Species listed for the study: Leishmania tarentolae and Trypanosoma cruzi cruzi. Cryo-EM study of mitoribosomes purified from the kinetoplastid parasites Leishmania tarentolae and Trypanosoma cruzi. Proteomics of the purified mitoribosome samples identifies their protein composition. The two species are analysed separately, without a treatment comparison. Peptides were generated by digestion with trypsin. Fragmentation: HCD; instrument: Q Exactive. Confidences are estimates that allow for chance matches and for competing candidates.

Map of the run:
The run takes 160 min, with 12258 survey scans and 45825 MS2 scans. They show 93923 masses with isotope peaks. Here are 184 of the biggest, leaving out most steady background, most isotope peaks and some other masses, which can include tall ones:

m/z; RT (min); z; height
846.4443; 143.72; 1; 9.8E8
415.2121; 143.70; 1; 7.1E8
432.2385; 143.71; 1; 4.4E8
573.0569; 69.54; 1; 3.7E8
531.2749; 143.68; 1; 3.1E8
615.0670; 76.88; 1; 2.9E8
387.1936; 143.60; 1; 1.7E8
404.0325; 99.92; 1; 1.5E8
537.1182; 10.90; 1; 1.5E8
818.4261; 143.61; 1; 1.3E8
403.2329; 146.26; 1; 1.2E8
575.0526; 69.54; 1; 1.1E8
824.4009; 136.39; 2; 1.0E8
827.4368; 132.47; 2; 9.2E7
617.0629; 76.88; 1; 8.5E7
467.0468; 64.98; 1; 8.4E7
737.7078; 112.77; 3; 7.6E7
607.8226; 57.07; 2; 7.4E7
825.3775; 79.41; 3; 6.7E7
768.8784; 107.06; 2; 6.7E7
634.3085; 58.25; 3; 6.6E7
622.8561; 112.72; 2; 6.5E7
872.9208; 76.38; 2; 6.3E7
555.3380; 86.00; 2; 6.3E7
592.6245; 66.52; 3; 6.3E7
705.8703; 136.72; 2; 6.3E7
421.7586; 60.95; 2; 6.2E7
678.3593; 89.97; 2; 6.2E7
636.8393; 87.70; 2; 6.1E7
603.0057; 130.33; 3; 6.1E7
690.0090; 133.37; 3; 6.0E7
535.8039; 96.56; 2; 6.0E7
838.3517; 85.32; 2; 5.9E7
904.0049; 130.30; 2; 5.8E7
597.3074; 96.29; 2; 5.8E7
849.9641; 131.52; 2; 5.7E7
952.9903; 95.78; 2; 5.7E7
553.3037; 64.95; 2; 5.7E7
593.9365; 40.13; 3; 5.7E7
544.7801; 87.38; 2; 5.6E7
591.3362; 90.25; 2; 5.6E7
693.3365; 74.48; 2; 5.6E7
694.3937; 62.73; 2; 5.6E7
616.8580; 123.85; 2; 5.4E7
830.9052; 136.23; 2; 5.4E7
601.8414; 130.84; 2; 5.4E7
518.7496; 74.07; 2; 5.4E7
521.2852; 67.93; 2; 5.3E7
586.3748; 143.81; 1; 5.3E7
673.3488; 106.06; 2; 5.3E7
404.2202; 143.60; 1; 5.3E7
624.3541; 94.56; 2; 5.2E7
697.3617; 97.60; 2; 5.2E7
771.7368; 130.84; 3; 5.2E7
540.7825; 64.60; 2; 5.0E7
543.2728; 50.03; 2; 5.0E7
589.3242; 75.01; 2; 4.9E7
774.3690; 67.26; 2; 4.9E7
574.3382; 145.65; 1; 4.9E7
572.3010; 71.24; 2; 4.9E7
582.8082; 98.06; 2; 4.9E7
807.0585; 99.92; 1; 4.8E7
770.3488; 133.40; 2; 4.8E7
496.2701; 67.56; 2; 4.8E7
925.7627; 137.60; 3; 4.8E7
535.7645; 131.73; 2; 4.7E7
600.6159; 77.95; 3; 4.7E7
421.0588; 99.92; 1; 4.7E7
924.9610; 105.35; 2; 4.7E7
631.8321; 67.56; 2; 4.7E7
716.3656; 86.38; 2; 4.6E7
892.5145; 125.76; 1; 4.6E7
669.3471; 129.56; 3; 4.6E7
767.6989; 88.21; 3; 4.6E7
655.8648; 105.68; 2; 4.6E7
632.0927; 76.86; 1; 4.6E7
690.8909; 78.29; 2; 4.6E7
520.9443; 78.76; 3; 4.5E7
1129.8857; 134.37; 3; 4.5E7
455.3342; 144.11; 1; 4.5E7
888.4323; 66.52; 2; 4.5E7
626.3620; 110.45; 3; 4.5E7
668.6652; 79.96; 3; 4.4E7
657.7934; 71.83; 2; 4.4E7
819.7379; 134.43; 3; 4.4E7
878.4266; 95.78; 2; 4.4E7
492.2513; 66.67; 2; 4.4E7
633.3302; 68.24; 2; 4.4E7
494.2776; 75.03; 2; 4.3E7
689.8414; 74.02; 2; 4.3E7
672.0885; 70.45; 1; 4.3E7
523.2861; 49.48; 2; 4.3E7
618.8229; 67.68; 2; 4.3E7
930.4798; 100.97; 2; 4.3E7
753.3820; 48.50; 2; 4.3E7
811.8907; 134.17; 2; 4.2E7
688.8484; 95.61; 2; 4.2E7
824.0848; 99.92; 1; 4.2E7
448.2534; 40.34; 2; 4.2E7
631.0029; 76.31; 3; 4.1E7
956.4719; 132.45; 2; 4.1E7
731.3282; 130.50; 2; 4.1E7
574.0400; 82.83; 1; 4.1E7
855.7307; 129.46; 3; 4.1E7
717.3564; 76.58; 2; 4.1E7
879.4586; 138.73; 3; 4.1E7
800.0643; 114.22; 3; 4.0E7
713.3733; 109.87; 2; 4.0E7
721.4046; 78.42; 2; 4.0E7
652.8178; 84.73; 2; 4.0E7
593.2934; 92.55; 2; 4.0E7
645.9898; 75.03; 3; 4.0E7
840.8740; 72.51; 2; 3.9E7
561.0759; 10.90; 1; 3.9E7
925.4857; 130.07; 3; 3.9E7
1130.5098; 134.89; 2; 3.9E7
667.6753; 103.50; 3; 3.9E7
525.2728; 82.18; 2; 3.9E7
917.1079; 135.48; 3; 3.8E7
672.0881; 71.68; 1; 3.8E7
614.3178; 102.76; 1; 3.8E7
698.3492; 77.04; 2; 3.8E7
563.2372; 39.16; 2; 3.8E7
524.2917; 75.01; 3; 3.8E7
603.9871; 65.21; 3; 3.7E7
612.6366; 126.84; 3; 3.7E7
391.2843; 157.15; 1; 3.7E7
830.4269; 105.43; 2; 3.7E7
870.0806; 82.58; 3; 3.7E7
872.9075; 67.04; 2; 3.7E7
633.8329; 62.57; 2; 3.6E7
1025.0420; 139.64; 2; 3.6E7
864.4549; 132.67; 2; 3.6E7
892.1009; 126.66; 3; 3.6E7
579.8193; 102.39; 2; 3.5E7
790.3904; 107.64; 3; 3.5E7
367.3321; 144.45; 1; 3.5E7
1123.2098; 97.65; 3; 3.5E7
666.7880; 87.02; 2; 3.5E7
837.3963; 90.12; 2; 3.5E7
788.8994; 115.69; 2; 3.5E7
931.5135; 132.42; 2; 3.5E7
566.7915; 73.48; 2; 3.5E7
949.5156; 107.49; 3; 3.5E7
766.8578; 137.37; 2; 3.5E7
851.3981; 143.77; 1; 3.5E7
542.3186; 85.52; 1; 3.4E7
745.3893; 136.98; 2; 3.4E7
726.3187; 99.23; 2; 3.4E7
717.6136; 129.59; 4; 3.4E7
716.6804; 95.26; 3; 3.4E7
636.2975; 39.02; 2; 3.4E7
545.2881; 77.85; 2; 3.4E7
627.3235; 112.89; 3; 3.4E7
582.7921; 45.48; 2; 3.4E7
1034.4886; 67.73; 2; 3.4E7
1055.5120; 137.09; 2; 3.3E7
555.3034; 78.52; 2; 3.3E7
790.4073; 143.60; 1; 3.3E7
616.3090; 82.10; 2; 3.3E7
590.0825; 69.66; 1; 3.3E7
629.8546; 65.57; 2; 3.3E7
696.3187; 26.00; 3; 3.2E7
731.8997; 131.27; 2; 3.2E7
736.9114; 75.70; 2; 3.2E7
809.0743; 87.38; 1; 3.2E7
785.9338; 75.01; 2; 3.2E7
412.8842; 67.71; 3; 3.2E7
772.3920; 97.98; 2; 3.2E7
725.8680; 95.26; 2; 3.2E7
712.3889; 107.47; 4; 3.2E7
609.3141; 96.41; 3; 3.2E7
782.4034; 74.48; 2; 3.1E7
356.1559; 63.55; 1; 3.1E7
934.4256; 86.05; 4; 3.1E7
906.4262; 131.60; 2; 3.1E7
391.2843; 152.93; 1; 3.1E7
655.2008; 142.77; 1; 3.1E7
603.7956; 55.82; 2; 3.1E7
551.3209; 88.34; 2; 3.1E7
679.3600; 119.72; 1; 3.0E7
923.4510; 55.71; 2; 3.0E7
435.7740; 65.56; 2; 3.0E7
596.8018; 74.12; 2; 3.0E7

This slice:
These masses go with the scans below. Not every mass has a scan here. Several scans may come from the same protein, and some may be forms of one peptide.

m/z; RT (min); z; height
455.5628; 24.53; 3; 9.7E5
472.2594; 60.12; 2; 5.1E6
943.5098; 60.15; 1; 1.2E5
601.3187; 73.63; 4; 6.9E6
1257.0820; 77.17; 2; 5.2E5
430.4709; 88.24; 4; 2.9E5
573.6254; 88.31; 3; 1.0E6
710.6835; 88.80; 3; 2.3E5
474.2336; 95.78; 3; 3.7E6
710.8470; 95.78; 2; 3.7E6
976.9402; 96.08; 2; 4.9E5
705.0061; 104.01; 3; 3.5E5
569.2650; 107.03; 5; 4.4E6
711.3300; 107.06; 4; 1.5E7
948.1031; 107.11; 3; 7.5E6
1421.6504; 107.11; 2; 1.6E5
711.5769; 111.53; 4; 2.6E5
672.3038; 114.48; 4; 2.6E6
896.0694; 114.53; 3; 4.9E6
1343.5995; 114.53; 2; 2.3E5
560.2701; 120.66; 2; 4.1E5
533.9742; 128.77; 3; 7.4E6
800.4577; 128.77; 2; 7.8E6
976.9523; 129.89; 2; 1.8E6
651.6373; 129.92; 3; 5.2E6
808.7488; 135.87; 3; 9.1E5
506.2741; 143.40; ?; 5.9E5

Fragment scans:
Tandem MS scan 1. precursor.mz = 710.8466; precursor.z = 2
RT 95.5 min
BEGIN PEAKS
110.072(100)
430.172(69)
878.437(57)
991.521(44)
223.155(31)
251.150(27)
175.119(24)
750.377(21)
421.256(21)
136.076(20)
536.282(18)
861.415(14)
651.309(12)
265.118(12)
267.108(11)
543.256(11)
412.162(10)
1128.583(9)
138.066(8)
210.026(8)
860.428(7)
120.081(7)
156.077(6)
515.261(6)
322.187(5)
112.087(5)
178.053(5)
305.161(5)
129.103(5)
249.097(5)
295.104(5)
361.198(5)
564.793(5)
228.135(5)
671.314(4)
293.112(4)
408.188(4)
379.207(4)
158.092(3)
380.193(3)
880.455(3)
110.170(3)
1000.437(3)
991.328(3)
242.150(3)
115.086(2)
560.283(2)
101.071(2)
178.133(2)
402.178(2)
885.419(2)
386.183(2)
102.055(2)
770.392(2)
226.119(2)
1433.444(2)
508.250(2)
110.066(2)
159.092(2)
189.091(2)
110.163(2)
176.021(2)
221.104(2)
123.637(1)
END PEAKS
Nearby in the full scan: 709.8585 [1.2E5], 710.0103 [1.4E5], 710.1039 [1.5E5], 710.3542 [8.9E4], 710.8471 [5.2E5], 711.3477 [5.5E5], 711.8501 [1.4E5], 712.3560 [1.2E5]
Putative IDs: {"YEHIQVDDVFR": "99%"}
Protein: Uncharacterized protein (LtaPh_1504100, A0A640KC04)
Labelled peaks: {"Q immonium": 101.07, "E immonium": 102.06, "H immonium": 110.07, "R-NH3 immonium": 112.09, "F immonium": 120.08, "Y immonium": 136.08, "y1-NH3": 158.09, "y1": 175.12, "HI-CO internal": 223.16, "QV internal": 228.14, "IQ internal": 242.15, "EH-H2O internal": 249.10, "HI internal": 251.15, "a2": 265.12, "EH internal": 267.11, "b2": 293.11, "y2-NH3": 305.16, "y2": 322.19, "HIQ internal": 379.21, "EHI internal": 380.19, "a3": 402.18, "b3-H2O": 412.16, "y3": 421.26, "b3": 430.17, "EHIQ internal": 508.25, "a4": 515.26, "y4": 536.28, "b4": 543.26, "y9++": 564.79, "y5": 651.31, "b5": 671.31, "y6": 750.38, "y7-H2O": 860.43, "y7-NH3": 861.42, "y7": 878.44, "y8": 991.52, "b8": 1000.44, "y9": 1128.58}

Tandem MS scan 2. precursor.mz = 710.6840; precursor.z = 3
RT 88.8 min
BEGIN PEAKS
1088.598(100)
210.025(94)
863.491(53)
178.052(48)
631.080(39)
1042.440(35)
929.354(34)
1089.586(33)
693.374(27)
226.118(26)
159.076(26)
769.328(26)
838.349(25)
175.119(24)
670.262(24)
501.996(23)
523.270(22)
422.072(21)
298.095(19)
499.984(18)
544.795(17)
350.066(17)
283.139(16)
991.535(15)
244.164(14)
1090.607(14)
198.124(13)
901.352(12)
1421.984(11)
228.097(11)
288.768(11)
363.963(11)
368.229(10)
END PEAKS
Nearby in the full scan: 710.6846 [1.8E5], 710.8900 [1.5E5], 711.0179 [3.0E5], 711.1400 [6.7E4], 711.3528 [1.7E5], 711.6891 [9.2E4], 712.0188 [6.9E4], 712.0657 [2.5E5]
Putative IDs: {"C(cam)HSGDIVC(cam)LPQGIAVGHGPR": "99%"}
Protein: RNA-editing substrate-binding complex 5 protein domain-containing protein (LtaPh_3313600, A0A640KQ41)
Labelled peaks: {"y1": 175.12, "PQ-CO internal": 198.12, "PQ internal": 226.12, "PQG internal": 283.14, "b2": 298.10, "y5": 523.27, "y11++": 544.80, "b6": 670.26, "y7": 693.37, "b7": 769.33, "y9": 863.49, "b8": 929.35, "y10": 991.54, "b9": 1042.44, "y11": 1088.60}

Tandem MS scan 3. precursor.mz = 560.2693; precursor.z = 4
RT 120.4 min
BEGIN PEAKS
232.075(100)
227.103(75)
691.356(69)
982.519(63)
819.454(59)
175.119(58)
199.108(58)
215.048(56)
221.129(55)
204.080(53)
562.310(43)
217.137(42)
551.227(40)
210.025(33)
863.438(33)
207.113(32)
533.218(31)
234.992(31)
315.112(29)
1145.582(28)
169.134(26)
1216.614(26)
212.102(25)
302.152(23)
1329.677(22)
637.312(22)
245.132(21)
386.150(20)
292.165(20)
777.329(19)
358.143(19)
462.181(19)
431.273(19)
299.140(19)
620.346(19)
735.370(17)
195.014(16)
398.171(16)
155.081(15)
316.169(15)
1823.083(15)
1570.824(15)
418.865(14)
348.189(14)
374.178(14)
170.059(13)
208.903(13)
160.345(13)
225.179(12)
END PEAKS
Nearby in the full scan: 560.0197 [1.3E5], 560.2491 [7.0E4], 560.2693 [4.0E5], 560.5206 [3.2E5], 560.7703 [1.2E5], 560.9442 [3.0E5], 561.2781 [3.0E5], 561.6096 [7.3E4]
Putative IDs: {"AC(cam)ATFPEMLAYYKEMKQR via the M+1 peak": "99%"}
Protein: Uncharacterized protein (LtaPh_1504100, A0A640KC04)
Labelled peaks: {"y1": 175.12, "PE-CO internal": 199.11, "a2": 204.08, "ML-CO internal": 217.14, "PE internal": 227.10, "b2": 232.08, "ML internal": 245.13, "YK internal": 292.17, "MLA internal": 316.17, "PEM internal": 358.14, "EML internal": 374.18, "b4-H2O": 386.15, "AYY internal": 398.17, "y3": 431.27, "b5-H2O": 533.22, "b5": 551.23, "y4": 562.31, "y5": 691.36, "b7": 777.33, "y6": 819.45, "y7": 982.52, "y8": 1145.58, "y9": 1216.61}

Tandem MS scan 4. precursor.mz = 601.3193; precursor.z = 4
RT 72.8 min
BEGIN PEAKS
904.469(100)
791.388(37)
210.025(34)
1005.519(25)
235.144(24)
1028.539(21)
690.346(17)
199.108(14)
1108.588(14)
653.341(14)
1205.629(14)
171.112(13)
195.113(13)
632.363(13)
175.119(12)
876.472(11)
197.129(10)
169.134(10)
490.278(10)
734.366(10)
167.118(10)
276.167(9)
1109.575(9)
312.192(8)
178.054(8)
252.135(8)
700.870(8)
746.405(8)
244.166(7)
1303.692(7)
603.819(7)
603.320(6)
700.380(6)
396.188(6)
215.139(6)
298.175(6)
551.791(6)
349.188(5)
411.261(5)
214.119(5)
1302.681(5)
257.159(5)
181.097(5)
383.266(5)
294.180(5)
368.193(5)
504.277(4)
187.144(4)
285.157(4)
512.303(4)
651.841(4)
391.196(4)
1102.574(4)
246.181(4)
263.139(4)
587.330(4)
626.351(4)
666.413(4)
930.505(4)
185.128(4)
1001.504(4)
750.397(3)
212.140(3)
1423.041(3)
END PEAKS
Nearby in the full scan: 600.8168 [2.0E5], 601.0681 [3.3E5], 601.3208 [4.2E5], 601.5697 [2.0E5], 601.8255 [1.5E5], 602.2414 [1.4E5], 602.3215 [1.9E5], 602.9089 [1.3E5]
Putative IDs: unidentified
A peptide near this m/z would explain some peaks: GIYRYPPGPPPPPGAHNPTSTVK/4 at m/z 600.82, with b2 171.11, y2 246.18, b4 490.28, y6 632.36, b5 653.34, y7 746.41, b6 750.40, b8 904.47, y12 1205.63, y13 1302.68

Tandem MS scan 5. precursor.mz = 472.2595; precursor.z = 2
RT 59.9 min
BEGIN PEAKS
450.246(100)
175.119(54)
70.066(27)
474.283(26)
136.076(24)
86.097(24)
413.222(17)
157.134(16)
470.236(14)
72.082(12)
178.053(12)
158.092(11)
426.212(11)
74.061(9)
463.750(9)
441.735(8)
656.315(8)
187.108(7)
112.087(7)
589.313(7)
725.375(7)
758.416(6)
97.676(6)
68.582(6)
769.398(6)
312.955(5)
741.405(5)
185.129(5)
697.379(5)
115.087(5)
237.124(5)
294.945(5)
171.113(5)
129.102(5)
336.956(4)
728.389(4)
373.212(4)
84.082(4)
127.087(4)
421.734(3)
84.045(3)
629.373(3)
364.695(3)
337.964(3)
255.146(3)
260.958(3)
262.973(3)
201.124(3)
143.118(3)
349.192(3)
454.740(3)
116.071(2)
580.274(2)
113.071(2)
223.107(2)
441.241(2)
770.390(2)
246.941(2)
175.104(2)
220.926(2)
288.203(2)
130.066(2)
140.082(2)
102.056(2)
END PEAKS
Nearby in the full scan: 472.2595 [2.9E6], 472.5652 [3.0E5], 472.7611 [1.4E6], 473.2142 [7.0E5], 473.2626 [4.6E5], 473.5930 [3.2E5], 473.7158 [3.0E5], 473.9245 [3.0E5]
Putative IDs: {"TPRDWLR": "99%"}
Protein: Uncharacterized protein (LtaPh_1504100, A0A640KC04)
Labelled peaks: {"P immonium": 70.07, "a1": 74.06, "L/I immonium": 86.10, "R-NH3 immonium": 112.09, "y1-NH3": 158.09, "a2": 171.11, "y1": 175.12, "y2": 288.20, "y5-NH3++": 364.70, "y5++": 373.21, "y6-NH3++": 413.22, "y6++": 421.73, "p-NH3++": 463.75, "b4": 470.24, "y3": 474.28, "y4": 589.31, "b5": 656.32, "y5-NH3": 728.39, "a6": 741.41, "b6": 769.40}

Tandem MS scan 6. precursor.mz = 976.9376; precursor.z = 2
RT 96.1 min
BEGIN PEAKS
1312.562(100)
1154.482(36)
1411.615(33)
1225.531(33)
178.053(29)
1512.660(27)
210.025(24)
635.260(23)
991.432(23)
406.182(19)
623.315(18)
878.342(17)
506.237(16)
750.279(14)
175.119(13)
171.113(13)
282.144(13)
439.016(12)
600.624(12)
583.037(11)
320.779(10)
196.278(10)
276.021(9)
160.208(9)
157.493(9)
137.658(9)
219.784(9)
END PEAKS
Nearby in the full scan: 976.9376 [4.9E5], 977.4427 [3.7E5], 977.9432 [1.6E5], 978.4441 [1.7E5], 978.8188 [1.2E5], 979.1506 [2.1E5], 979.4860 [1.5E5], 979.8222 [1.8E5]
Putative IDs: {"GAGGPTTVSAYLQDNDAC(cam)R": "90%"}
Protein: RNA-editing substrate-binding complex 5 protein domain-containing protein (LtaPh_3313600, A0A640KQ41)
Labelled peaks: {"y1": 175.12, "y3": 406.18, "b8-H2O": 623.32, "y5": 635.26, "y6": 750.28, "y7": 878.34, "y8": 991.43, "y9": 1154.48, "y10": 1225.53, "y11": 1312.56, "y12": 1411.62, "y13": 1512.66}

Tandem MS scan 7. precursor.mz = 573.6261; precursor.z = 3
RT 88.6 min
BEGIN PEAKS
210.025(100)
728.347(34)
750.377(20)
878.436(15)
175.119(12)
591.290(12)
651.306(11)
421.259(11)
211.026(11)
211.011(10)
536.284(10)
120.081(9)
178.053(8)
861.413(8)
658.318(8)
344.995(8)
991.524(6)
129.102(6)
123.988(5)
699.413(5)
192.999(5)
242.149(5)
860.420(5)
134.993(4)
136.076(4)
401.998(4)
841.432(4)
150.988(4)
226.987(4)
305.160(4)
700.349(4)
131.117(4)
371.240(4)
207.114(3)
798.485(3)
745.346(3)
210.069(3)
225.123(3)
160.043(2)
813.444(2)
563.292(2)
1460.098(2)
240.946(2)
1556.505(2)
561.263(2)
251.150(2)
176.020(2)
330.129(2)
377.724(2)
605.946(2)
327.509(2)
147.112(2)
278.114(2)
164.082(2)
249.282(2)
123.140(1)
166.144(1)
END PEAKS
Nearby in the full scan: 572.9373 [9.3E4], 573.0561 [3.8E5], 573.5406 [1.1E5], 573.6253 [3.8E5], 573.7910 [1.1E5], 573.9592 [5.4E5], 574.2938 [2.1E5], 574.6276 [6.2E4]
Against scan 1, the neutral mass is about 298.18 Da heavier. Recurring here: scan 1's y1, y3, y4, y5, y6, y7 and y8. Shifted by that mass: scan 1's b2 to 591.29 (b5 here), b3 to 728.35 (b6 here), b4 to 841.43 (b7 here).
Putative IDs: {"AARYEHIQVDDVFR": "99%"}
Protein: Uncharacterized protein (LtaPh_1504100, A0A640KC04)
Labelled peaks: {"F immonium": 120.08, "Y immonium": 136.08, "y1": 175.12, "y2-NH3": 305.16, "VDD internal": 330.13, "y3": 421.26, "y4": 536.28, "a5": 563.29, "b5": 591.29, "y5": 651.31, "a6": 700.35, "b6": 728.35, "y6": 750.38, "b7": 841.43, "y7-H2O": 860.42, "y7-NH3": 861.41, "y7": 878.44, "y8": 991.52}

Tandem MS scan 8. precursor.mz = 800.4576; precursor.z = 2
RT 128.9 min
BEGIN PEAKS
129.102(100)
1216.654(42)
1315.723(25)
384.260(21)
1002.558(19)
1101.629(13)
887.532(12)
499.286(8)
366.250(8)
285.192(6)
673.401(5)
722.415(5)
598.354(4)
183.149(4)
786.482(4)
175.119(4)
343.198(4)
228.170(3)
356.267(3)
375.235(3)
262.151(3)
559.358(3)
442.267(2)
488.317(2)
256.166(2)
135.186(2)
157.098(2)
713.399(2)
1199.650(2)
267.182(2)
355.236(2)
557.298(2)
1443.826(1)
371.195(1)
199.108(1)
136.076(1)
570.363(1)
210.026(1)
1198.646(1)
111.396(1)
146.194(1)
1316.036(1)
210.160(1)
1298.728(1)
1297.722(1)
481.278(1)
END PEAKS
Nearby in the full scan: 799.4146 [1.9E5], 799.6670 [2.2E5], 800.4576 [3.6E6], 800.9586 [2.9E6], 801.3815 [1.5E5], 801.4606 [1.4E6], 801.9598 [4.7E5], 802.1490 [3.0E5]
Putative IDs: {"GVKVDVDTLNALLSR": "99%"}
Protein: Uncharacterized protein (LtaPh_1504100, A0A640KC04)
Labelled peaks: {"a2": 129.10, "b2": 157.10, "y1": 175.12, "VK internal": 228.17, "y2": 262.15, "b3-H2O": 267.18, "b3": 285.19, "KVD internal": 343.20, "a4": 356.27, "b4-H2O": 366.25, "y3": 375.24, "b4": 384.26, "VKVD internal": 442.27, "b5-H2O": 481.28, "y4": 488.32, "b5": 499.29, "y5": 559.36, "a6": 570.36, "b6": 598.35, "y6": 673.40, "b14++": 713.40, "y13++": 722.42, "y7": 786.48, "y8": 887.53, "y9": 1002.56, "y10": 1101.63, "y11-H2O": 1198.65, "y11-H2O isotope": 1199.65, "y11": 1216.65, "y12-H2O": 1297.72, "y12-H2O isotope": 1298.73, "y12": 1315.72, "y13": 1443.83}

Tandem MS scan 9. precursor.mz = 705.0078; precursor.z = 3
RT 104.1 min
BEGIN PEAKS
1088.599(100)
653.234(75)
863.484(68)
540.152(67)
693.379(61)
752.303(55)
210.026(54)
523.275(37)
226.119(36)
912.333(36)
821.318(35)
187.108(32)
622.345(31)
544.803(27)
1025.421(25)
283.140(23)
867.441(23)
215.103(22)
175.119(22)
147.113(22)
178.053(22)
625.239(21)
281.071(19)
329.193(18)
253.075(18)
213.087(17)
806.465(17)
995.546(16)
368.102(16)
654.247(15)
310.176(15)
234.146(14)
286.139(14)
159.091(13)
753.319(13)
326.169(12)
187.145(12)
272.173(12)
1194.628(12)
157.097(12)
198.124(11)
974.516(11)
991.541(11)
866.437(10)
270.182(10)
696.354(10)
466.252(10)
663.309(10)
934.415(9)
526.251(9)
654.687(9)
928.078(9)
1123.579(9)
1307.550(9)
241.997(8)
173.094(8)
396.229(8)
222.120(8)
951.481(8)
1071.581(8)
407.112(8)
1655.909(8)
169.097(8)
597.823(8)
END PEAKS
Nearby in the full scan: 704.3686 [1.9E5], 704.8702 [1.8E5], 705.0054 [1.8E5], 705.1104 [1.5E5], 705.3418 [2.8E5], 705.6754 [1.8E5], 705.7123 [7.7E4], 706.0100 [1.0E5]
Compared with scan 2, the neutral mass is about 17.03 Da lighter. The peaks in common include scan 2's y1, y5, y7, y9, y10, y11 and y11++. Shifted by that mass: that scan's b2 to 281.07, b6 to 653.23, b7 to 752.30, b8 to 912.33, b9 to 1025.42.
Putative IDs: {"C(pyrocam)HSGDIVC(cam)LPQGIAVGHGPR": "75%"}
Protein: RNA-editing substrate-binding complex 5 protein domain-containing protein (LtaPh_3313600, A0A640KQ41), if the peptide is right
Labelled peaks: {"VG internal": 157.10, "y1": 175.12, "PQ-CO internal": 198.12, "PQ internal": 226.12, "a2": 253.08, "y2": 272.17, "b2": 281.07, "PQG internal": 283.14, "GDI internal": 286.14, "y3": 329.19, "b3": 368.10, "b4-H2O": 407.11, "y4": 466.25, "y5": 523.28, "b5": 540.15, "y11++": 544.80, "y6": 622.35, "a6": 625.24, "b6": 653.23, "y7": 693.38, "b7": 752.30, "y8": 806.47, "y9": 863.48, "b8": 912.33, "y10-NH3": 974.52, "y10": 991.54, "b9": 1025.42, "y11-NH3": 1071.58, "y11": 1088.60, "b12": 1307.55}

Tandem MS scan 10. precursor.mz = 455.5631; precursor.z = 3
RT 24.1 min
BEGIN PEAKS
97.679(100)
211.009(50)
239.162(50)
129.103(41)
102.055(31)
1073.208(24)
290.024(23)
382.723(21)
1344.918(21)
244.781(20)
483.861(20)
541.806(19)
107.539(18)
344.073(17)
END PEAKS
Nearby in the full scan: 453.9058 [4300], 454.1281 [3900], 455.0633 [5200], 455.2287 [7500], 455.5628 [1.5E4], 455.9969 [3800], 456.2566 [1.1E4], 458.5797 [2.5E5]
Putative IDs: {"TTTLANDM(ox)KVASP": "40%"}
Protein: Nodulin-like domain-containing protein (C4B63_12g165, A0A2V2VQD9, Trypanosoma cruzi), if the peptide is right
Labelled peaks: -

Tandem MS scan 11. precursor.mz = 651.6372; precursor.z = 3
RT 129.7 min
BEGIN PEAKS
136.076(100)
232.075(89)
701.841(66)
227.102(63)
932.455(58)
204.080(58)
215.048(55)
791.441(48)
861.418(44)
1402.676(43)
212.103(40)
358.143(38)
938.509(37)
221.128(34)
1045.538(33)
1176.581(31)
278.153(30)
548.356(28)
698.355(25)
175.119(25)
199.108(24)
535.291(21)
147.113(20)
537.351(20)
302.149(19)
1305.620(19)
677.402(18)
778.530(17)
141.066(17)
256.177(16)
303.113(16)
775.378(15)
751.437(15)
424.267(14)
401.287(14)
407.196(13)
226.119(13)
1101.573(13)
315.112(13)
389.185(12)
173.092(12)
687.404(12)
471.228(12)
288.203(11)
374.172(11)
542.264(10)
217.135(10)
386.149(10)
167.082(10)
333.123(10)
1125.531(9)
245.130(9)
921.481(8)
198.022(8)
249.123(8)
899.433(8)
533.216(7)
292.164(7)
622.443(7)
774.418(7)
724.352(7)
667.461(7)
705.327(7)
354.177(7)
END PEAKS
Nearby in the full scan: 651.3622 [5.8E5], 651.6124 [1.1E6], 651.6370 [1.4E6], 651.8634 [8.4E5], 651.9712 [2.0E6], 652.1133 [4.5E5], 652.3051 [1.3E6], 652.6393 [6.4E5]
Putative IDs: {"AC(cam)ATFPEMLAYYKEMK": "99%"}
Protein: Uncharacterized protein (LtaPh_1504100, A0A640KC04)
Labelled peaks: {"Y immonium": 136.08, "y1": 147.11, "AT internal": 173.09, "PE-CO internal": 199.11, "a2": 204.08, "FP-CO internal": 217.14, "TF-CO internal": 221.13, "PE internal": 227.10, "b2": 232.08, "FP internal": 245.13, "TF internal": 249.12, "y2": 278.15, "YK internal": 292.16, "b3": 303.11, "C(cam)AT-H2O internal": 315.11, "C(cam)AT internal": 333.12, "PEM internal": 358.14, "FPE internal": 374.17, "b4-H2O": 386.15, "y3-H2O": 389.19, "y3": 407.20, "PEML internal": 471.23, "b5-H2O": 533.22, "y4": 535.29, "PEMLA internal": 542.26, "y5": 698.36, "y11++": 701.84, "PEMLAY internal": 705.33, "y12++": 775.38, "y6": 861.42, "y7": 932.46, "y8": 1045.54, "y9": 1176.58, "y10": 1305.62, "y11": 1402.68}
Probably mixed in: RVPALLKPQQGGQQYFNEFLIR/4 at m/z 651.36, with y1 175.12, b2 256.18, y2 288.20, y3 401.29, b4 424.27, b5 537.35, y4 548.36, y5 677.40, b7 778.53, y6 791.44, y7 938.51, y8 1101.57

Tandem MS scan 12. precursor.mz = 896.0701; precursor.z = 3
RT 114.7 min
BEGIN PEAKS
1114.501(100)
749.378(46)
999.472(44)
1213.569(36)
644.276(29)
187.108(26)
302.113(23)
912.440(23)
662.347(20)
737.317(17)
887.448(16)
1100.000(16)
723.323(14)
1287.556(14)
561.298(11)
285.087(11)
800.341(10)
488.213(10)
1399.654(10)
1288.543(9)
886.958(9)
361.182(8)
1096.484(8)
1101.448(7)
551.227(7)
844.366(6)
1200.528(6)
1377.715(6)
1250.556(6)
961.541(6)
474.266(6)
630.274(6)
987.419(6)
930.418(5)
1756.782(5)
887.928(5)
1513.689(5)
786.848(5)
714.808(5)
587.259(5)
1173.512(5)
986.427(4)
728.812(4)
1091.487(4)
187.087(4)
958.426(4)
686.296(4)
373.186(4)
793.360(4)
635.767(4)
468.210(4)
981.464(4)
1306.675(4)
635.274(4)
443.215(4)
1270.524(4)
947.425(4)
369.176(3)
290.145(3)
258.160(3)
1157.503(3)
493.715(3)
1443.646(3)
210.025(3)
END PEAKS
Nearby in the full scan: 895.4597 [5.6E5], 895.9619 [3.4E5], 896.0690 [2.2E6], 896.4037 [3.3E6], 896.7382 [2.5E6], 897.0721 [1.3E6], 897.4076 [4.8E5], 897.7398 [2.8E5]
Putative IDs: {"SVWDPAHHNENWVDSYSTSIADR": "99%"}
Protein: Uncharacterized protein (LtaPh_1504100, A0A640KC04)
Labelled peaks: {"b2": 187.11, "y2": 290.15, "WD internal": 302.11, "y3": 361.18, "b3": 373.19, "PAHH internal": 443.22, "y4": 474.27, "b4": 488.21, "y5": 561.30, "b10++": 587.26, "b11-H2O++": 635.27, "b11-NH3++": 635.77, "b11++": 644.28, "y6": 662.35, "PAHHNE internal": 686.30, "b12-NH3++": 728.81, "b12++": 737.32, "y7": 749.38, "b13++": 786.85, "b7": 793.36, "b14++": 844.37, "y8": 912.44, "b8": 930.42, "y16++": 947.43, "y9-H2O": 981.46, "y9": 999.47, "y19-NH3++": 1091.49, "y10-H2O": 1096.48, "y19++": 1100.00, "y10": 1114.50, "y20++": 1157.50, "b10": 1173.51, "y11": 1213.57, "y21++": 1250.56, "b11-NH3": 1270.52, "b11": 1287.56, "y12": 1399.65, "y13": 1513.69, "y15": 1756.78}

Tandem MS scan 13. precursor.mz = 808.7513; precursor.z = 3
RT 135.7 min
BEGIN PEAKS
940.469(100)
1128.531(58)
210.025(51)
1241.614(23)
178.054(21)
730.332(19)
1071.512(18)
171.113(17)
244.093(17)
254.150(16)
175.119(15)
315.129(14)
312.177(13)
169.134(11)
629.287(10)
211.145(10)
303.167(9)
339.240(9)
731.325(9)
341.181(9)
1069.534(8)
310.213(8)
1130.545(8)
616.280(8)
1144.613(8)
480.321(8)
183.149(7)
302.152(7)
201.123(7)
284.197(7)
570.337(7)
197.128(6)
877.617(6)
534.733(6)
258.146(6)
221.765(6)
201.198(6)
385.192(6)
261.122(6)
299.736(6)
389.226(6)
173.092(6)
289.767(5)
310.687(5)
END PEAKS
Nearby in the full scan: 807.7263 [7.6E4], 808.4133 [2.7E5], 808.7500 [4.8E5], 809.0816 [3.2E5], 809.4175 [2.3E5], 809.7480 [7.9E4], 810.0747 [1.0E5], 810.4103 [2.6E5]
Putative IDs: {"VADQMASLGPVLLGMPLTGMEHR via the M+1 peak": "99%"}
Protein: RNA-editing substrate-binding complex 5 protein domain-containing protein (LtaPh_3313600, A0A640KQ41)
Labelled peaks: {"PV-CO internal": 169.13, "b2": 171.11, "y1": 175.12, "PL-CO internal": 183.15, "PV internal": 197.13, "SL internal": 201.12, "PL internal": 211.15, "DQ internal": 244.09, "GPV internal": 254.15, "a3": 258.15, "LLG internal": 284.20, "LGM internal": 302.15, "PVL internal": 310.21, "y2": 312.18, "ADQ internal": 315.13, "PVLLG internal": 480.32, "b6": 616.28, "y5": 629.29, "y6": 730.33, "y8": 940.47, "b11": 1069.53, "y9": 1071.51, "y10": 1128.53, "y11": 1241.61}

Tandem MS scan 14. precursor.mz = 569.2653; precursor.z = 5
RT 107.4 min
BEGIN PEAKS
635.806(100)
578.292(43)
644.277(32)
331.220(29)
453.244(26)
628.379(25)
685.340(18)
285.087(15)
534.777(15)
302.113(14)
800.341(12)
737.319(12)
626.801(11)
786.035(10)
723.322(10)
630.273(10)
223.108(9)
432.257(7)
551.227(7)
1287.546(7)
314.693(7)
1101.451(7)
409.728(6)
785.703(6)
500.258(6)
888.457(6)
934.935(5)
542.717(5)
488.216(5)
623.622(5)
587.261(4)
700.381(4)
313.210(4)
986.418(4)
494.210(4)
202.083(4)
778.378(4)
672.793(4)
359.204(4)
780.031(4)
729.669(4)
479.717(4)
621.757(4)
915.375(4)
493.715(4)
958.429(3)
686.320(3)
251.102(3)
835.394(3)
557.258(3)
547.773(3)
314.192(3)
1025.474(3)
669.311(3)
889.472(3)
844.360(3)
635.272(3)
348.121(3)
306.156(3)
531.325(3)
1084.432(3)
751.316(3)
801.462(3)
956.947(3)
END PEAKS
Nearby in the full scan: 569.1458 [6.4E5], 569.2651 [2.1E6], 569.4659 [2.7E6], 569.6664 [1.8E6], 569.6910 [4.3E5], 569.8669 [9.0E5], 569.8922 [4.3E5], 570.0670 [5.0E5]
Relative to scan 12, this peptide measures about 156.10 Da heavier. Shared peaks include that scan's b4, b10++, b11, b11++, b12++ and b14++. Moved by the same mass, divided by the ion's charge: scan 12's y16++ to 1025.47 (y17++ here).
Putative IDs: {"SVWDPAHHNENWVDSYSTSIADRR": "99%"}
Protein: Uncharacterized protein (LtaPh_1504100, A0A640KC04)
Labelled peaks: {"SY-CO internal": 223.11, "SY internal": 251.10, "WD internal": 302.11, "PAH internal": 306.16, "y2-H2O": 313.21, "y2-NH3": 314.19, "y2": 331.22, "y6++": 359.20, "y7++": 409.73, "y8++": 453.24, "b4": 488.22, "y4-NH3": 500.26, "y9++": 534.78, "PAHHN internal": 557.26, "y10++": 578.29, "b10++": 587.26, "y11-H2O++": 626.80, "b11-H2O++": 635.27, "y11++": 635.81, "b11++": 644.28, "y12++": 685.34, "y6-NH3": 700.38, "y18+++": 729.67, "b12++": 737.32, "y13++": 778.38, "y20+++": 785.70, "y20+++ isotope": 786.04, "y14++": 835.39, "b14++": 844.36, "y8-NH3": 888.46, "y16++": 956.95, "y17++": 1025.47, "b11": 1287.55}

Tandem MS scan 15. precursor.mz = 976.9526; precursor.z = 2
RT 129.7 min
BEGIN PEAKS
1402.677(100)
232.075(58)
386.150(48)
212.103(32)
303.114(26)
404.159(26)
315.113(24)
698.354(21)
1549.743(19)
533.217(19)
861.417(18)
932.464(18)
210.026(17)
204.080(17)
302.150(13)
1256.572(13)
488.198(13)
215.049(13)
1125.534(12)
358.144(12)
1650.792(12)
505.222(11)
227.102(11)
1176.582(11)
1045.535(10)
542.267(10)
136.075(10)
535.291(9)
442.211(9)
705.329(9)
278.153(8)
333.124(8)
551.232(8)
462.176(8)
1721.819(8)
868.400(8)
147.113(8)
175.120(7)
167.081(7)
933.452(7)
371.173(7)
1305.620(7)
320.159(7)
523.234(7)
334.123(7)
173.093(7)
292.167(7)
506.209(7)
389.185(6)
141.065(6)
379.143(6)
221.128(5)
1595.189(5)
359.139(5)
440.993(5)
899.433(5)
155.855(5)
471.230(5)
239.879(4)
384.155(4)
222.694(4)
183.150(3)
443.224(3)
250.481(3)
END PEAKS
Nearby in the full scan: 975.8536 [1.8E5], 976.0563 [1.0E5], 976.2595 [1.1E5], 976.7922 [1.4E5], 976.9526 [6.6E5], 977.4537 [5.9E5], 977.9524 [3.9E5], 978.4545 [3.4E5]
The same neutral mass as scan 11, in a different charge state and at about the same time. Shared peaks include that scan's y4, y5, y6, y7, y8, y9, y10 and y11.
Putative IDs: {"AC(cam)ATFPEMLAYYKEMK": "99%"}
Protein: Uncharacterized protein (LtaPh_1504100, A0A640KC04)
Labelled peaks: {"Y immonium": 136.08, "y1": 147.11, "AT internal": 173.09, "a2": 204.08, "PE internal": 227.10, "b2": 232.08, "y2": 278.15, "YK internal": 292.17, "ATF-H2O internal": 302.15, "b3": 303.11, "C(cam)AT-H2O internal": 315.11, "ATF internal": 320.16, "C(cam)AT internal": 333.12, "PEM internal": 358.14, "b4-H2O": 386.15, "y3-H2O": 389.19, "b4": 404.16, "PEML internal": 471.23, "a5": 523.23, "b5-H2O": 533.22, "y4": 535.29, "PEMLA internal": 542.27, "b5": 551.23, "y5": 698.35, "PEMLAY internal": 705.33, "y6": 861.42, "y7": 932.46, "y8": 1045.54, "y9": 1176.58, "y10": 1305.62, "y11": 1402.68, "y12": 1549.74, "y13": 1650.79, "y14": 1721.82}

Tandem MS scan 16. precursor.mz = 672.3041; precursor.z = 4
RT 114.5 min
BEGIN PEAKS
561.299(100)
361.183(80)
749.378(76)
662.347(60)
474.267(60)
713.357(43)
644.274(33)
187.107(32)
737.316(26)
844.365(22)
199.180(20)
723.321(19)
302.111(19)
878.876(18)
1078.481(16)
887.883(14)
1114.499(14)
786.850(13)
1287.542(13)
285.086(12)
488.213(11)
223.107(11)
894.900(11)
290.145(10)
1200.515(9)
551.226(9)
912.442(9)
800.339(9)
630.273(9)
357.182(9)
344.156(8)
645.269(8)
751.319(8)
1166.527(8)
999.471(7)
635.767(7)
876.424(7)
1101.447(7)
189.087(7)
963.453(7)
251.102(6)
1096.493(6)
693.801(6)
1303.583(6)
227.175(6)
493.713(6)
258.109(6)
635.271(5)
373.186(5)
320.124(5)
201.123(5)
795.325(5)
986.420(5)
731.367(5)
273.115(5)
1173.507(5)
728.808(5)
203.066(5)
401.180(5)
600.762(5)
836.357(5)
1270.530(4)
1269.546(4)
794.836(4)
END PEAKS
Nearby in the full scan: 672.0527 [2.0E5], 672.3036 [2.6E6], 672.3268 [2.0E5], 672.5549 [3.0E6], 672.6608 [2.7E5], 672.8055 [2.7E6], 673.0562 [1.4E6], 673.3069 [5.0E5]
Same neutral mass as scan 12, in a different charge state and at about the same time. Shared peaks include scan 12's y3, y4, y5, y6, y7, y8, y9 and y10.
Putative IDs: {"SVWDPAHHNENWVDSYSTSIADR": "99%"}
Protein: Uncharacterized protein (LtaPh_1504100, A0A640KC04)
Labelled peaks: {"b2": 187.11, "ST internal": 189.09, "SI internal": 201.12, "DS internal": 203.07, "SY-CO internal": 223.11, "SY internal": 251.10, "y2-NH3": 273.12, "y2": 290.15, "WD internal": 302.11, "y3-NH3": 344.16, "y3": 361.18, "b3": 373.19, "VWD internal": 401.18, "y4": 474.27, "b4": 488.21, "y5": 561.30, "b11-H2O++": 635.27, "b11-NH3++": 635.77, "b11++": 644.27, "y6": 662.35, "b12-NH3++": 728.81, "y7-H2O": 731.37, "b12++": 737.32, "y7": 749.38, "b13++": 786.85, "b14++": 844.37, "b15++": 887.88, "y8": 912.44, "y9": 999.47, "y10-H2O": 1096.49, "y10": 1114.50, "b10": 1173.51, "b11-H2O": 1269.55, "b11-NH3": 1270.53, "b11": 1287.54}

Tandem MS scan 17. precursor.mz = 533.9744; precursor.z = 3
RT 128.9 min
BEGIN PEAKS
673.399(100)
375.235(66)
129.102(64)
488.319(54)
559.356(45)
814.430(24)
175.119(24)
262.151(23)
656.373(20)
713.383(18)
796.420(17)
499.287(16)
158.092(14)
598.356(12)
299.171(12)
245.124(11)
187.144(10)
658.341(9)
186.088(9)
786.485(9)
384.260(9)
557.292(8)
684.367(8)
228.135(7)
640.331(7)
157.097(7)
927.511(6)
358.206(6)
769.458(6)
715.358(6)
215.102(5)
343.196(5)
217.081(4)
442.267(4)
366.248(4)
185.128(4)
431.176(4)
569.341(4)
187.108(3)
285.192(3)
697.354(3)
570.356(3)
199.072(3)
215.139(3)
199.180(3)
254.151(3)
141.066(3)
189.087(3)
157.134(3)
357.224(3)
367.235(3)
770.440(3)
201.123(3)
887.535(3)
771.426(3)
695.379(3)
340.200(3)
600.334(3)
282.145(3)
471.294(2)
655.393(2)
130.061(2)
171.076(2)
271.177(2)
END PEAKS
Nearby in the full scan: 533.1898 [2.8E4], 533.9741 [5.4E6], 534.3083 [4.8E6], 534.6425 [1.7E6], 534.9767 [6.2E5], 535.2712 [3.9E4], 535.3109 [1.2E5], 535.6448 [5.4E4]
Same neutral mass as scan 8, in a different charge state and at about the same time. Recurring here: scan 8's y1, y2, y3, y4, y5, y6, y7 and y8.
Putative IDs: {"GVKVDVDTLNALLSR": "99%"}
Protein: Uncharacterized protein (LtaPh_1504100, A0A640KC04)
Labelled peaks: {"a2": 129.10, "b2": 157.10, "AL-CO internal": 157.13, "y1-NH3": 158.09, "y1": 175.12, "AL internal": 185.13, "NA internal": 186.09, "VD-CO internal": 187.11, "TL-CO internal": 187.14, "DT-CO internal": 189.09, "DT-H2O internal": 199.07, "LS internal": 201.12, "VD internal": 215.10, "TL internal": 215.14, "DT internal": 217.08, "LN internal": 228.14, "y2-NH3": 245.12, "y2": 262.15, "y5-H2O++": 271.18, "b3": 285.19, "LNA internal": 299.17, "KVD internal": 343.20, "y3-H2O": 357.22, "y3-NH3": 358.21, "b4-H2O": 366.25, "b4-NH3": 367.24, "y3": 375.24, "b4": 384.26, "DVDT internal": 431.18, "VKVD internal": 442.27, "y4-NH3": 471.29, "y4": 488.32, "b5": 499.29, "y5": 559.36, "b6": 598.36, "y6-H2O": 655.39, "y6-NH3": 656.37, "y6": 673.40, "b7-H2O": 695.38, "b7": 713.38, "y7-NH3": 769.46, "y7": 786.49, "b8-H2O": 796.42, "b8": 814.43, "y8": 887.54, "b9": 927.51}

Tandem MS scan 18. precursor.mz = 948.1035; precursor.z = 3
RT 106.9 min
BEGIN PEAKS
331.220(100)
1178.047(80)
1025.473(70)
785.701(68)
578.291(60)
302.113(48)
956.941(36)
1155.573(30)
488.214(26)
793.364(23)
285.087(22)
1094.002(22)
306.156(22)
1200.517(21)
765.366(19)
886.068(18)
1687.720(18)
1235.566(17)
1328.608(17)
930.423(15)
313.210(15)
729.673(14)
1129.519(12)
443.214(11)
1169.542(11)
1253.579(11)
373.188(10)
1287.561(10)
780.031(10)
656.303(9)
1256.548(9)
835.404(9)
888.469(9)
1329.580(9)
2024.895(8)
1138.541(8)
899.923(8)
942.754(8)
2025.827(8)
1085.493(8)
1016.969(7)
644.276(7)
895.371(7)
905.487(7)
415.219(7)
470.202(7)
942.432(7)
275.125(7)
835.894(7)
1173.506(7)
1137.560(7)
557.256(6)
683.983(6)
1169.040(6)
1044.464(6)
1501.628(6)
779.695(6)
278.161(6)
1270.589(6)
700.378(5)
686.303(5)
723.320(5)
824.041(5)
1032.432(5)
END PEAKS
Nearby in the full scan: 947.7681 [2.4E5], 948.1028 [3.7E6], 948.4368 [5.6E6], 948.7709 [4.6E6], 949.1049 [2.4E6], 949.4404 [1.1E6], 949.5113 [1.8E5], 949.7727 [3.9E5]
The same neutral mass as scan 14, at another charge and at about the same time. Shared peaks include that scan's b4, b11, b11++, y2, y10++, y14++, y16++ and y17++.
Putative IDs: {"SVWDPAHHNENWVDSYSTSIADRR": "99%"}
Protein: Uncharacterized protein (LtaPh_1504100, A0A640KC04)
Labelled peaks: {"HH internal": 275.13, "WD internal": 302.11, "PAH internal": 306.16, "y2-H2O": 313.21, "y2": 331.22, "b3": 373.19, "PAHH internal": 443.21, "b4-H2O": 470.20, "b4": 488.21, "PAHHN internal": 557.26, "y10++": 578.29, "b11++": 644.28, "b6": 656.30, "PAHHNE internal": 686.30, "y6-NH3": 700.38, "a7": 765.37, "b7": 793.36, "y21+++": 824.04, "y14++": 835.40, "y22+++": 886.07, "y15++": 899.92, "y8": 905.49, "b8": 930.42, "p-NH3+++": 942.43, "y16++": 956.94, "y17-NH3++": 1016.97, "y17++": 1025.47, "b9": 1044.46, "y18-NH3++": 1085.49, "y18++": 1094.00, "y19++": 1129.52, "y10-H2O": 1137.56, "y10-NH3": 1138.54, "y10": 1155.57, "y20-H2O++": 1169.04, "y20-NH3++": 1169.54, "b10": 1173.51, "y20++": 1178.05, "y21++": 1235.57, "y11-NH3": 1253.58, "b22++": 1256.55, "y11": 1270.59, "b11": 1287.56, "y22++": 1328.61, "b14": 1687.72}

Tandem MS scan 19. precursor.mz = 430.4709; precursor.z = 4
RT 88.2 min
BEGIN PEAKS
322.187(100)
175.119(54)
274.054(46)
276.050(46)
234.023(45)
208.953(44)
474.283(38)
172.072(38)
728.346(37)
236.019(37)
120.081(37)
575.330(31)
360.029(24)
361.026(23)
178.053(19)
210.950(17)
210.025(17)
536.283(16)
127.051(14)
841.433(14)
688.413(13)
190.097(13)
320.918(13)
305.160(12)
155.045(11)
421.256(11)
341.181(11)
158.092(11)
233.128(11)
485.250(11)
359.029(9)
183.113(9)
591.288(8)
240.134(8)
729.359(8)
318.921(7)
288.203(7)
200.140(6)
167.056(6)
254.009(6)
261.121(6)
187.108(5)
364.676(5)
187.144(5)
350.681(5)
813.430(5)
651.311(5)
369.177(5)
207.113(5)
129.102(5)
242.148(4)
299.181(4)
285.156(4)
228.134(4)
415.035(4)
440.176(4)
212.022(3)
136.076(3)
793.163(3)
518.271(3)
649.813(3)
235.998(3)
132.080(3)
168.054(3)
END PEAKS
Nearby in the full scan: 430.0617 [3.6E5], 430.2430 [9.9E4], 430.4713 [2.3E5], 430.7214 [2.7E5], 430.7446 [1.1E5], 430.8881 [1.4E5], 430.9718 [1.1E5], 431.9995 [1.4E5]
Same neutral mass as scan 7, in a different charge state and at about the same time. The peaks in common include that scan's b5, b6, b7, y1, y3, y4 and y5.
Putative IDs: {"AARYEHIQVDDVFR": "99%"}
Protein: Uncharacterized protein (LtaPh_1504100, A0A640KC04)
Labelled peaks: {"F immonium": 120.08, "Y immonium": 136.08, "y1-NH3": 158.09, "y1": 175.12, "b3": 299.18, "y2-NH3": 305.16, "y2": 322.19, "b6++": 364.68, "y3": 421.26, "b8++": 485.25, "y4-H2O": 518.27, "y4": 536.28, "b5": 591.29, "b11++": 649.81, "y5": 651.31, "b6": 728.35, "b7": 841.43}
Probably mixed in: GNLTWLR/2 at m/z 430.24, with b2 172.07, b3 285.16, y2 288.20, y3 474.28, y4 575.33, y5 688.41

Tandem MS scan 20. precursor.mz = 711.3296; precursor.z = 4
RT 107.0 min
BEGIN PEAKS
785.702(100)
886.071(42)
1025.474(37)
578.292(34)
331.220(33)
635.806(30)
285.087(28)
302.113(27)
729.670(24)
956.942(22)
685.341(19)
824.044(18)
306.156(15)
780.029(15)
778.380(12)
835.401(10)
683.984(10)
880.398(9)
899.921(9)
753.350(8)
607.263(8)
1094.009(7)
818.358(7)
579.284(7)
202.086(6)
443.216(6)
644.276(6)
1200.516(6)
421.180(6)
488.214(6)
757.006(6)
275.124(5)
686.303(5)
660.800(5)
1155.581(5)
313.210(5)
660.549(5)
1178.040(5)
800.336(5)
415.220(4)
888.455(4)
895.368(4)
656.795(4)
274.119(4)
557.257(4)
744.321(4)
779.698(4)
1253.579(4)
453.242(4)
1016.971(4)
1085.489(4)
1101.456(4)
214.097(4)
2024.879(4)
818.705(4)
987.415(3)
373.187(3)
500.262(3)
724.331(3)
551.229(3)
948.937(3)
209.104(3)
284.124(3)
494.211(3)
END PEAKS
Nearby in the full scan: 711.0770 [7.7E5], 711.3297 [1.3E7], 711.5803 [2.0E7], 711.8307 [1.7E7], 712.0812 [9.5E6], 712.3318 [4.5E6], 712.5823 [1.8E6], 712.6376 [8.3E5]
The same neutral mass as scan 18, in a different charge state and at about the same time. The peaks in common include scan 18's y14++, y15++, y16++, y17++, y18++, y20++, y21+++ and y22+++.
Putative IDs: {"SVWDPAHHNENWVDSYSTSIADRR": "99%"}
Protein: Uncharacterized protein (LtaPh_1504100, A0A640KC04)
Labelled peaks: {"AH internal": 209.10, "WD-CO internal": 274.12, "HH internal": 275.12, "DPA internal": 284.12, "WD internal": 302.11, "PAH internal": 306.16, "y2-H2O": 313.21, "y2": 331.22, "b3": 373.19, "PAHH internal": 443.22, "y8++": 453.24, "b4": 488.21, "y4-NH3": 500.26, "PAHHN internal": 557.26, "y10++": 578.29, "y11++": 635.81, "b11++": 644.28, "y17+++": 683.98, "y12++": 685.34, "PAHHNE internal": 686.30, "y18+++": 729.67, "y19+++": 753.35, "y13++": 778.38, "y20+++": 785.70, "y21+++": 824.04, "y14++": 835.40, "y22+++": 886.07, "y8-NH3": 888.46, "y15++": 899.92, "y16++": 956.94, "y17++": 1025.47, "y18-NH3++": 1085.49, "y18++": 1094.01, "y10": 1155.58, "y20++": 1178.04, "y11-NH3": 1253.58}

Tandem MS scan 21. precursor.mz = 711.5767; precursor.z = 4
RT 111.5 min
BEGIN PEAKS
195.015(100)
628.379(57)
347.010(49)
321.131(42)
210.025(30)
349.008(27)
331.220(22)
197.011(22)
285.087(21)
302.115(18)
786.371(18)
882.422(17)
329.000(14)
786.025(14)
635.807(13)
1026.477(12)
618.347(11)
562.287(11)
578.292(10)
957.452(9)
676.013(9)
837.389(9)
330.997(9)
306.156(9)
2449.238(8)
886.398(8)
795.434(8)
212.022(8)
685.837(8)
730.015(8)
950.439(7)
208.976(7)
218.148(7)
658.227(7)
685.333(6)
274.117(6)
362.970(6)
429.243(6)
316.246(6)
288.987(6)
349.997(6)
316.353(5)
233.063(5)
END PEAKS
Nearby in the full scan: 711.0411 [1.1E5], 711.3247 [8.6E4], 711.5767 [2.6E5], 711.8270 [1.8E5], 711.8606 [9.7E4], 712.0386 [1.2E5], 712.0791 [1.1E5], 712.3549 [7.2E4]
Putative IDs: {"SVWDPAHHN(deam)ENWVDSYSTSIADRR": "45%", "SVWDPAHHNEN(deam)WVDSYSTSIADRR": "30%", "SVWDPAHHNENWVDSYSTSIADRR via the M+1 peak": "10%"}
Protein: Uncharacterized protein (LtaPh_1504100, A0A640KC04)
Labelled peaks for the first candidate: {"y2": 331.22, "y10++": 578.29, "y11++": 635.81, "y12++": 685.33, "y12++ isotope": 685.84, "y20+++": 786.03, "y22+++": 886.40}

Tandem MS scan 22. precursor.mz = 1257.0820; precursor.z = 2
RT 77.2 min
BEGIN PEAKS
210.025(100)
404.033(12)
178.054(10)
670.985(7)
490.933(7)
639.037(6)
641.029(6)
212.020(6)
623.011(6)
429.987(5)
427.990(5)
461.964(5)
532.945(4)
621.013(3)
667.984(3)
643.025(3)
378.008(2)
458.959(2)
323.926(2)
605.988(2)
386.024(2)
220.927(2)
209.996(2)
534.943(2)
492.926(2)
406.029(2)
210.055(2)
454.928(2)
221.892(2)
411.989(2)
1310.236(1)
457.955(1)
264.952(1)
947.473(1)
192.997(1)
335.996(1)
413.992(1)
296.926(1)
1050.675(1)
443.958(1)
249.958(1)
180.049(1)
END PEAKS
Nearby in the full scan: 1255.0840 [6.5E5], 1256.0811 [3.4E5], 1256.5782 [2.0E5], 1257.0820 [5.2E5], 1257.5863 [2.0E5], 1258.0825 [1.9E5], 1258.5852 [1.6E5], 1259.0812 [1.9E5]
Putative IDs: unassigned

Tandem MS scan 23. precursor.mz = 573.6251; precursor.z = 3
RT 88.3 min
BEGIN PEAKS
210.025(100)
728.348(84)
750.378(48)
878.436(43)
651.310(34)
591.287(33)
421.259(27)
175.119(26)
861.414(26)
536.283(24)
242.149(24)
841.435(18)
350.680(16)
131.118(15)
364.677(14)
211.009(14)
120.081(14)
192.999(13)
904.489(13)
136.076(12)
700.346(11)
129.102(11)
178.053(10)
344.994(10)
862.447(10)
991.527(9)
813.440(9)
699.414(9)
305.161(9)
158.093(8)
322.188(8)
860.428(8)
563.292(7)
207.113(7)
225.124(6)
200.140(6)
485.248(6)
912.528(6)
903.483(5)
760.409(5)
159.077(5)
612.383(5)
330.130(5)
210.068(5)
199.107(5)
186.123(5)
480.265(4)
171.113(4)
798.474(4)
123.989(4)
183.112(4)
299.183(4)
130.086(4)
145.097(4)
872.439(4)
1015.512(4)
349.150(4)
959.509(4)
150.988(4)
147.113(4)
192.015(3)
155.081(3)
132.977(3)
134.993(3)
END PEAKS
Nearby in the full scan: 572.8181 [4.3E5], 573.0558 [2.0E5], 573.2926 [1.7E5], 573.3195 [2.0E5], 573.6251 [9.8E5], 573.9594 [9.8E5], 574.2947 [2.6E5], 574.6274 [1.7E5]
The same neutral mass as scan 19, in a different charge state and at about the same time. Recurring here: that scan's b6++, b7, b8++, y1, y2, y3, y4 and y5.
Putative IDs: {"AARYEHIQVDDVFR": "99%"}
Protein: Uncharacterized protein (LtaPh_1504100, A0A640KC04)
Labelled peaks: {"F immonium": 120.08, "Y immonium": 136.08, "y1-NH3": 158.09, "y1": 175.12, "IQ internal": 242.15, "b3": 299.18, "y2-NH3": 305.16, "y2": 322.19, "VDD internal": 330.13, "b6++": 364.68, "y3": 421.26, "b8++": 485.25, "y4": 536.28, "a5": 563.29, "b5": 591.29, "y5": 651.31, "b6": 728.35, "y6": 750.38, "a7": 813.44, "b7": 841.44, "y7-H2O": 860.43, "y7-NH3": 861.41, "y7": 878.44, "y8": 991.53}

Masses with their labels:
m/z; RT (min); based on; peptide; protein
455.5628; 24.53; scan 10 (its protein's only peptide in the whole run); TTTLANDM(ox)KVASP (only a guess); Nodulin-like domain-containing protein (A0A2V2VQD9), if the peptide is right (rests on one peptide)
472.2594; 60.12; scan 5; TPRDWLR; Uncharacterized protein (A0A640KC04)
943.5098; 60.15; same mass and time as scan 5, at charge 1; TPRDWLR; Uncharacterized protein (A0A640KC04)
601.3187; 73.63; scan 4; not assigned; -
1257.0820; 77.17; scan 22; not assigned; -
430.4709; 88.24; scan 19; AARYEHIQVDDVFR; Uncharacterized protein (A0A640KC04)
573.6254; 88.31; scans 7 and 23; AARYEHIQVDDVFR; Uncharacterized protein (A0A640KC04)
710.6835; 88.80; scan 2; C(cam)HSGDIVC(cam)LPQGIAVGHGPR; RNA-editing substrate-binding complex 5 protein domain-containing protein (A0A640KQ41)
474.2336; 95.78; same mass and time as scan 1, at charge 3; YEHIQVDDVFR; Uncharacterized protein (A0A640KC04)
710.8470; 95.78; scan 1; YEHIQVDDVFR; Uncharacterized protein (A0A640KC04)
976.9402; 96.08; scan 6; GAGGPTTVSAYLQDNDAC(cam)R; RNA-editing substrate-binding complex 5 protein domain-containing protein (A0A640KQ41)
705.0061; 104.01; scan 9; C(pyrocam)HSGDIVC(cam)LPQGIAVGHGPR (uncertain); RNA-editing substrate-binding complex 5 protein domain-containing protein (A0A640KQ41), if the peptide is right
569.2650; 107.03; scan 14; SVWDPAHHNENWVDSYSTSIADRR; Uncharacterized protein (A0A640KC04)
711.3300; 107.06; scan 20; SVWDPAHHNENWVDSYSTSIADRR; Uncharacterized protein (A0A640KC04)
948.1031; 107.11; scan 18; SVWDPAHHNENWVDSYSTSIADRR; Uncharacterized protein (A0A640KC04)
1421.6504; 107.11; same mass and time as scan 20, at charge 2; SVWDPAHHNENWVDSYSTSIADRR; Uncharacterized protein (A0A640KC04)
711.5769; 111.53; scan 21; SVWDPAHHN(deam)ENWVDSYSTSIADRR (modification uncertain); Uncharacterized protein (A0A640KC04)
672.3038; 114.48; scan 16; SVWDPAHHNENWVDSYSTSIADR; Uncharacterized protein (A0A640KC04)
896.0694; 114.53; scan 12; SVWDPAHHNENWVDSYSTSIADR; Uncharacterized protein (A0A640KC04)
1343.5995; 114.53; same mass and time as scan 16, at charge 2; SVWDPAHHNENWVDSYSTSIADR; Uncharacterized protein (A0A640KC04)
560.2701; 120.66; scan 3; AC(cam)ATFPEMLAYYKEMKQR via the M+1 peak; Uncharacterized protein (A0A640KC04)
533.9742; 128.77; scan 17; GVKVDVDTLNALLSR; Uncharacterized protein (A0A640KC04)
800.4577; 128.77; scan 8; GVKVDVDTLNALLSR; Uncharacterized protein (A0A640KC04)
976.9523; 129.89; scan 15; AC(cam)ATFPEMLAYYKEMK; Uncharacterized protein (A0A640KC04)
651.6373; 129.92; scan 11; AC(cam)ATFPEMLAYYKEMK; Uncharacterized protein (A0A640KC04)
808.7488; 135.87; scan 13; VADQMASLGPVLLGMPLTGMEHR via the M+1 peak; RNA-editing substrate-binding complex 5 protein domain-containing protein (A0A640KQ41)
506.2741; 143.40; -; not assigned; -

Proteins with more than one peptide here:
- Scans 1, 3, 5, 7, 8, 11, 12, 14, 15, 16, 17, 18, 19, 20, 21 and 23: 8 peptides of Uncharacterized protein (LtaPh_1504100, A0A640KC04). These scans cover residues 16-39, 54-60 and 76-122 of its 686 residues.
- Scans 2, 6 and 13: 3 peptides of RNA-editing substrate-binding complex 5 protein domain-containing protein (LtaPh_3313600, A0A640KQ41). These scans cover residues 71-93 and 106-144 of its 326 residues. Scan 9 may belong here too.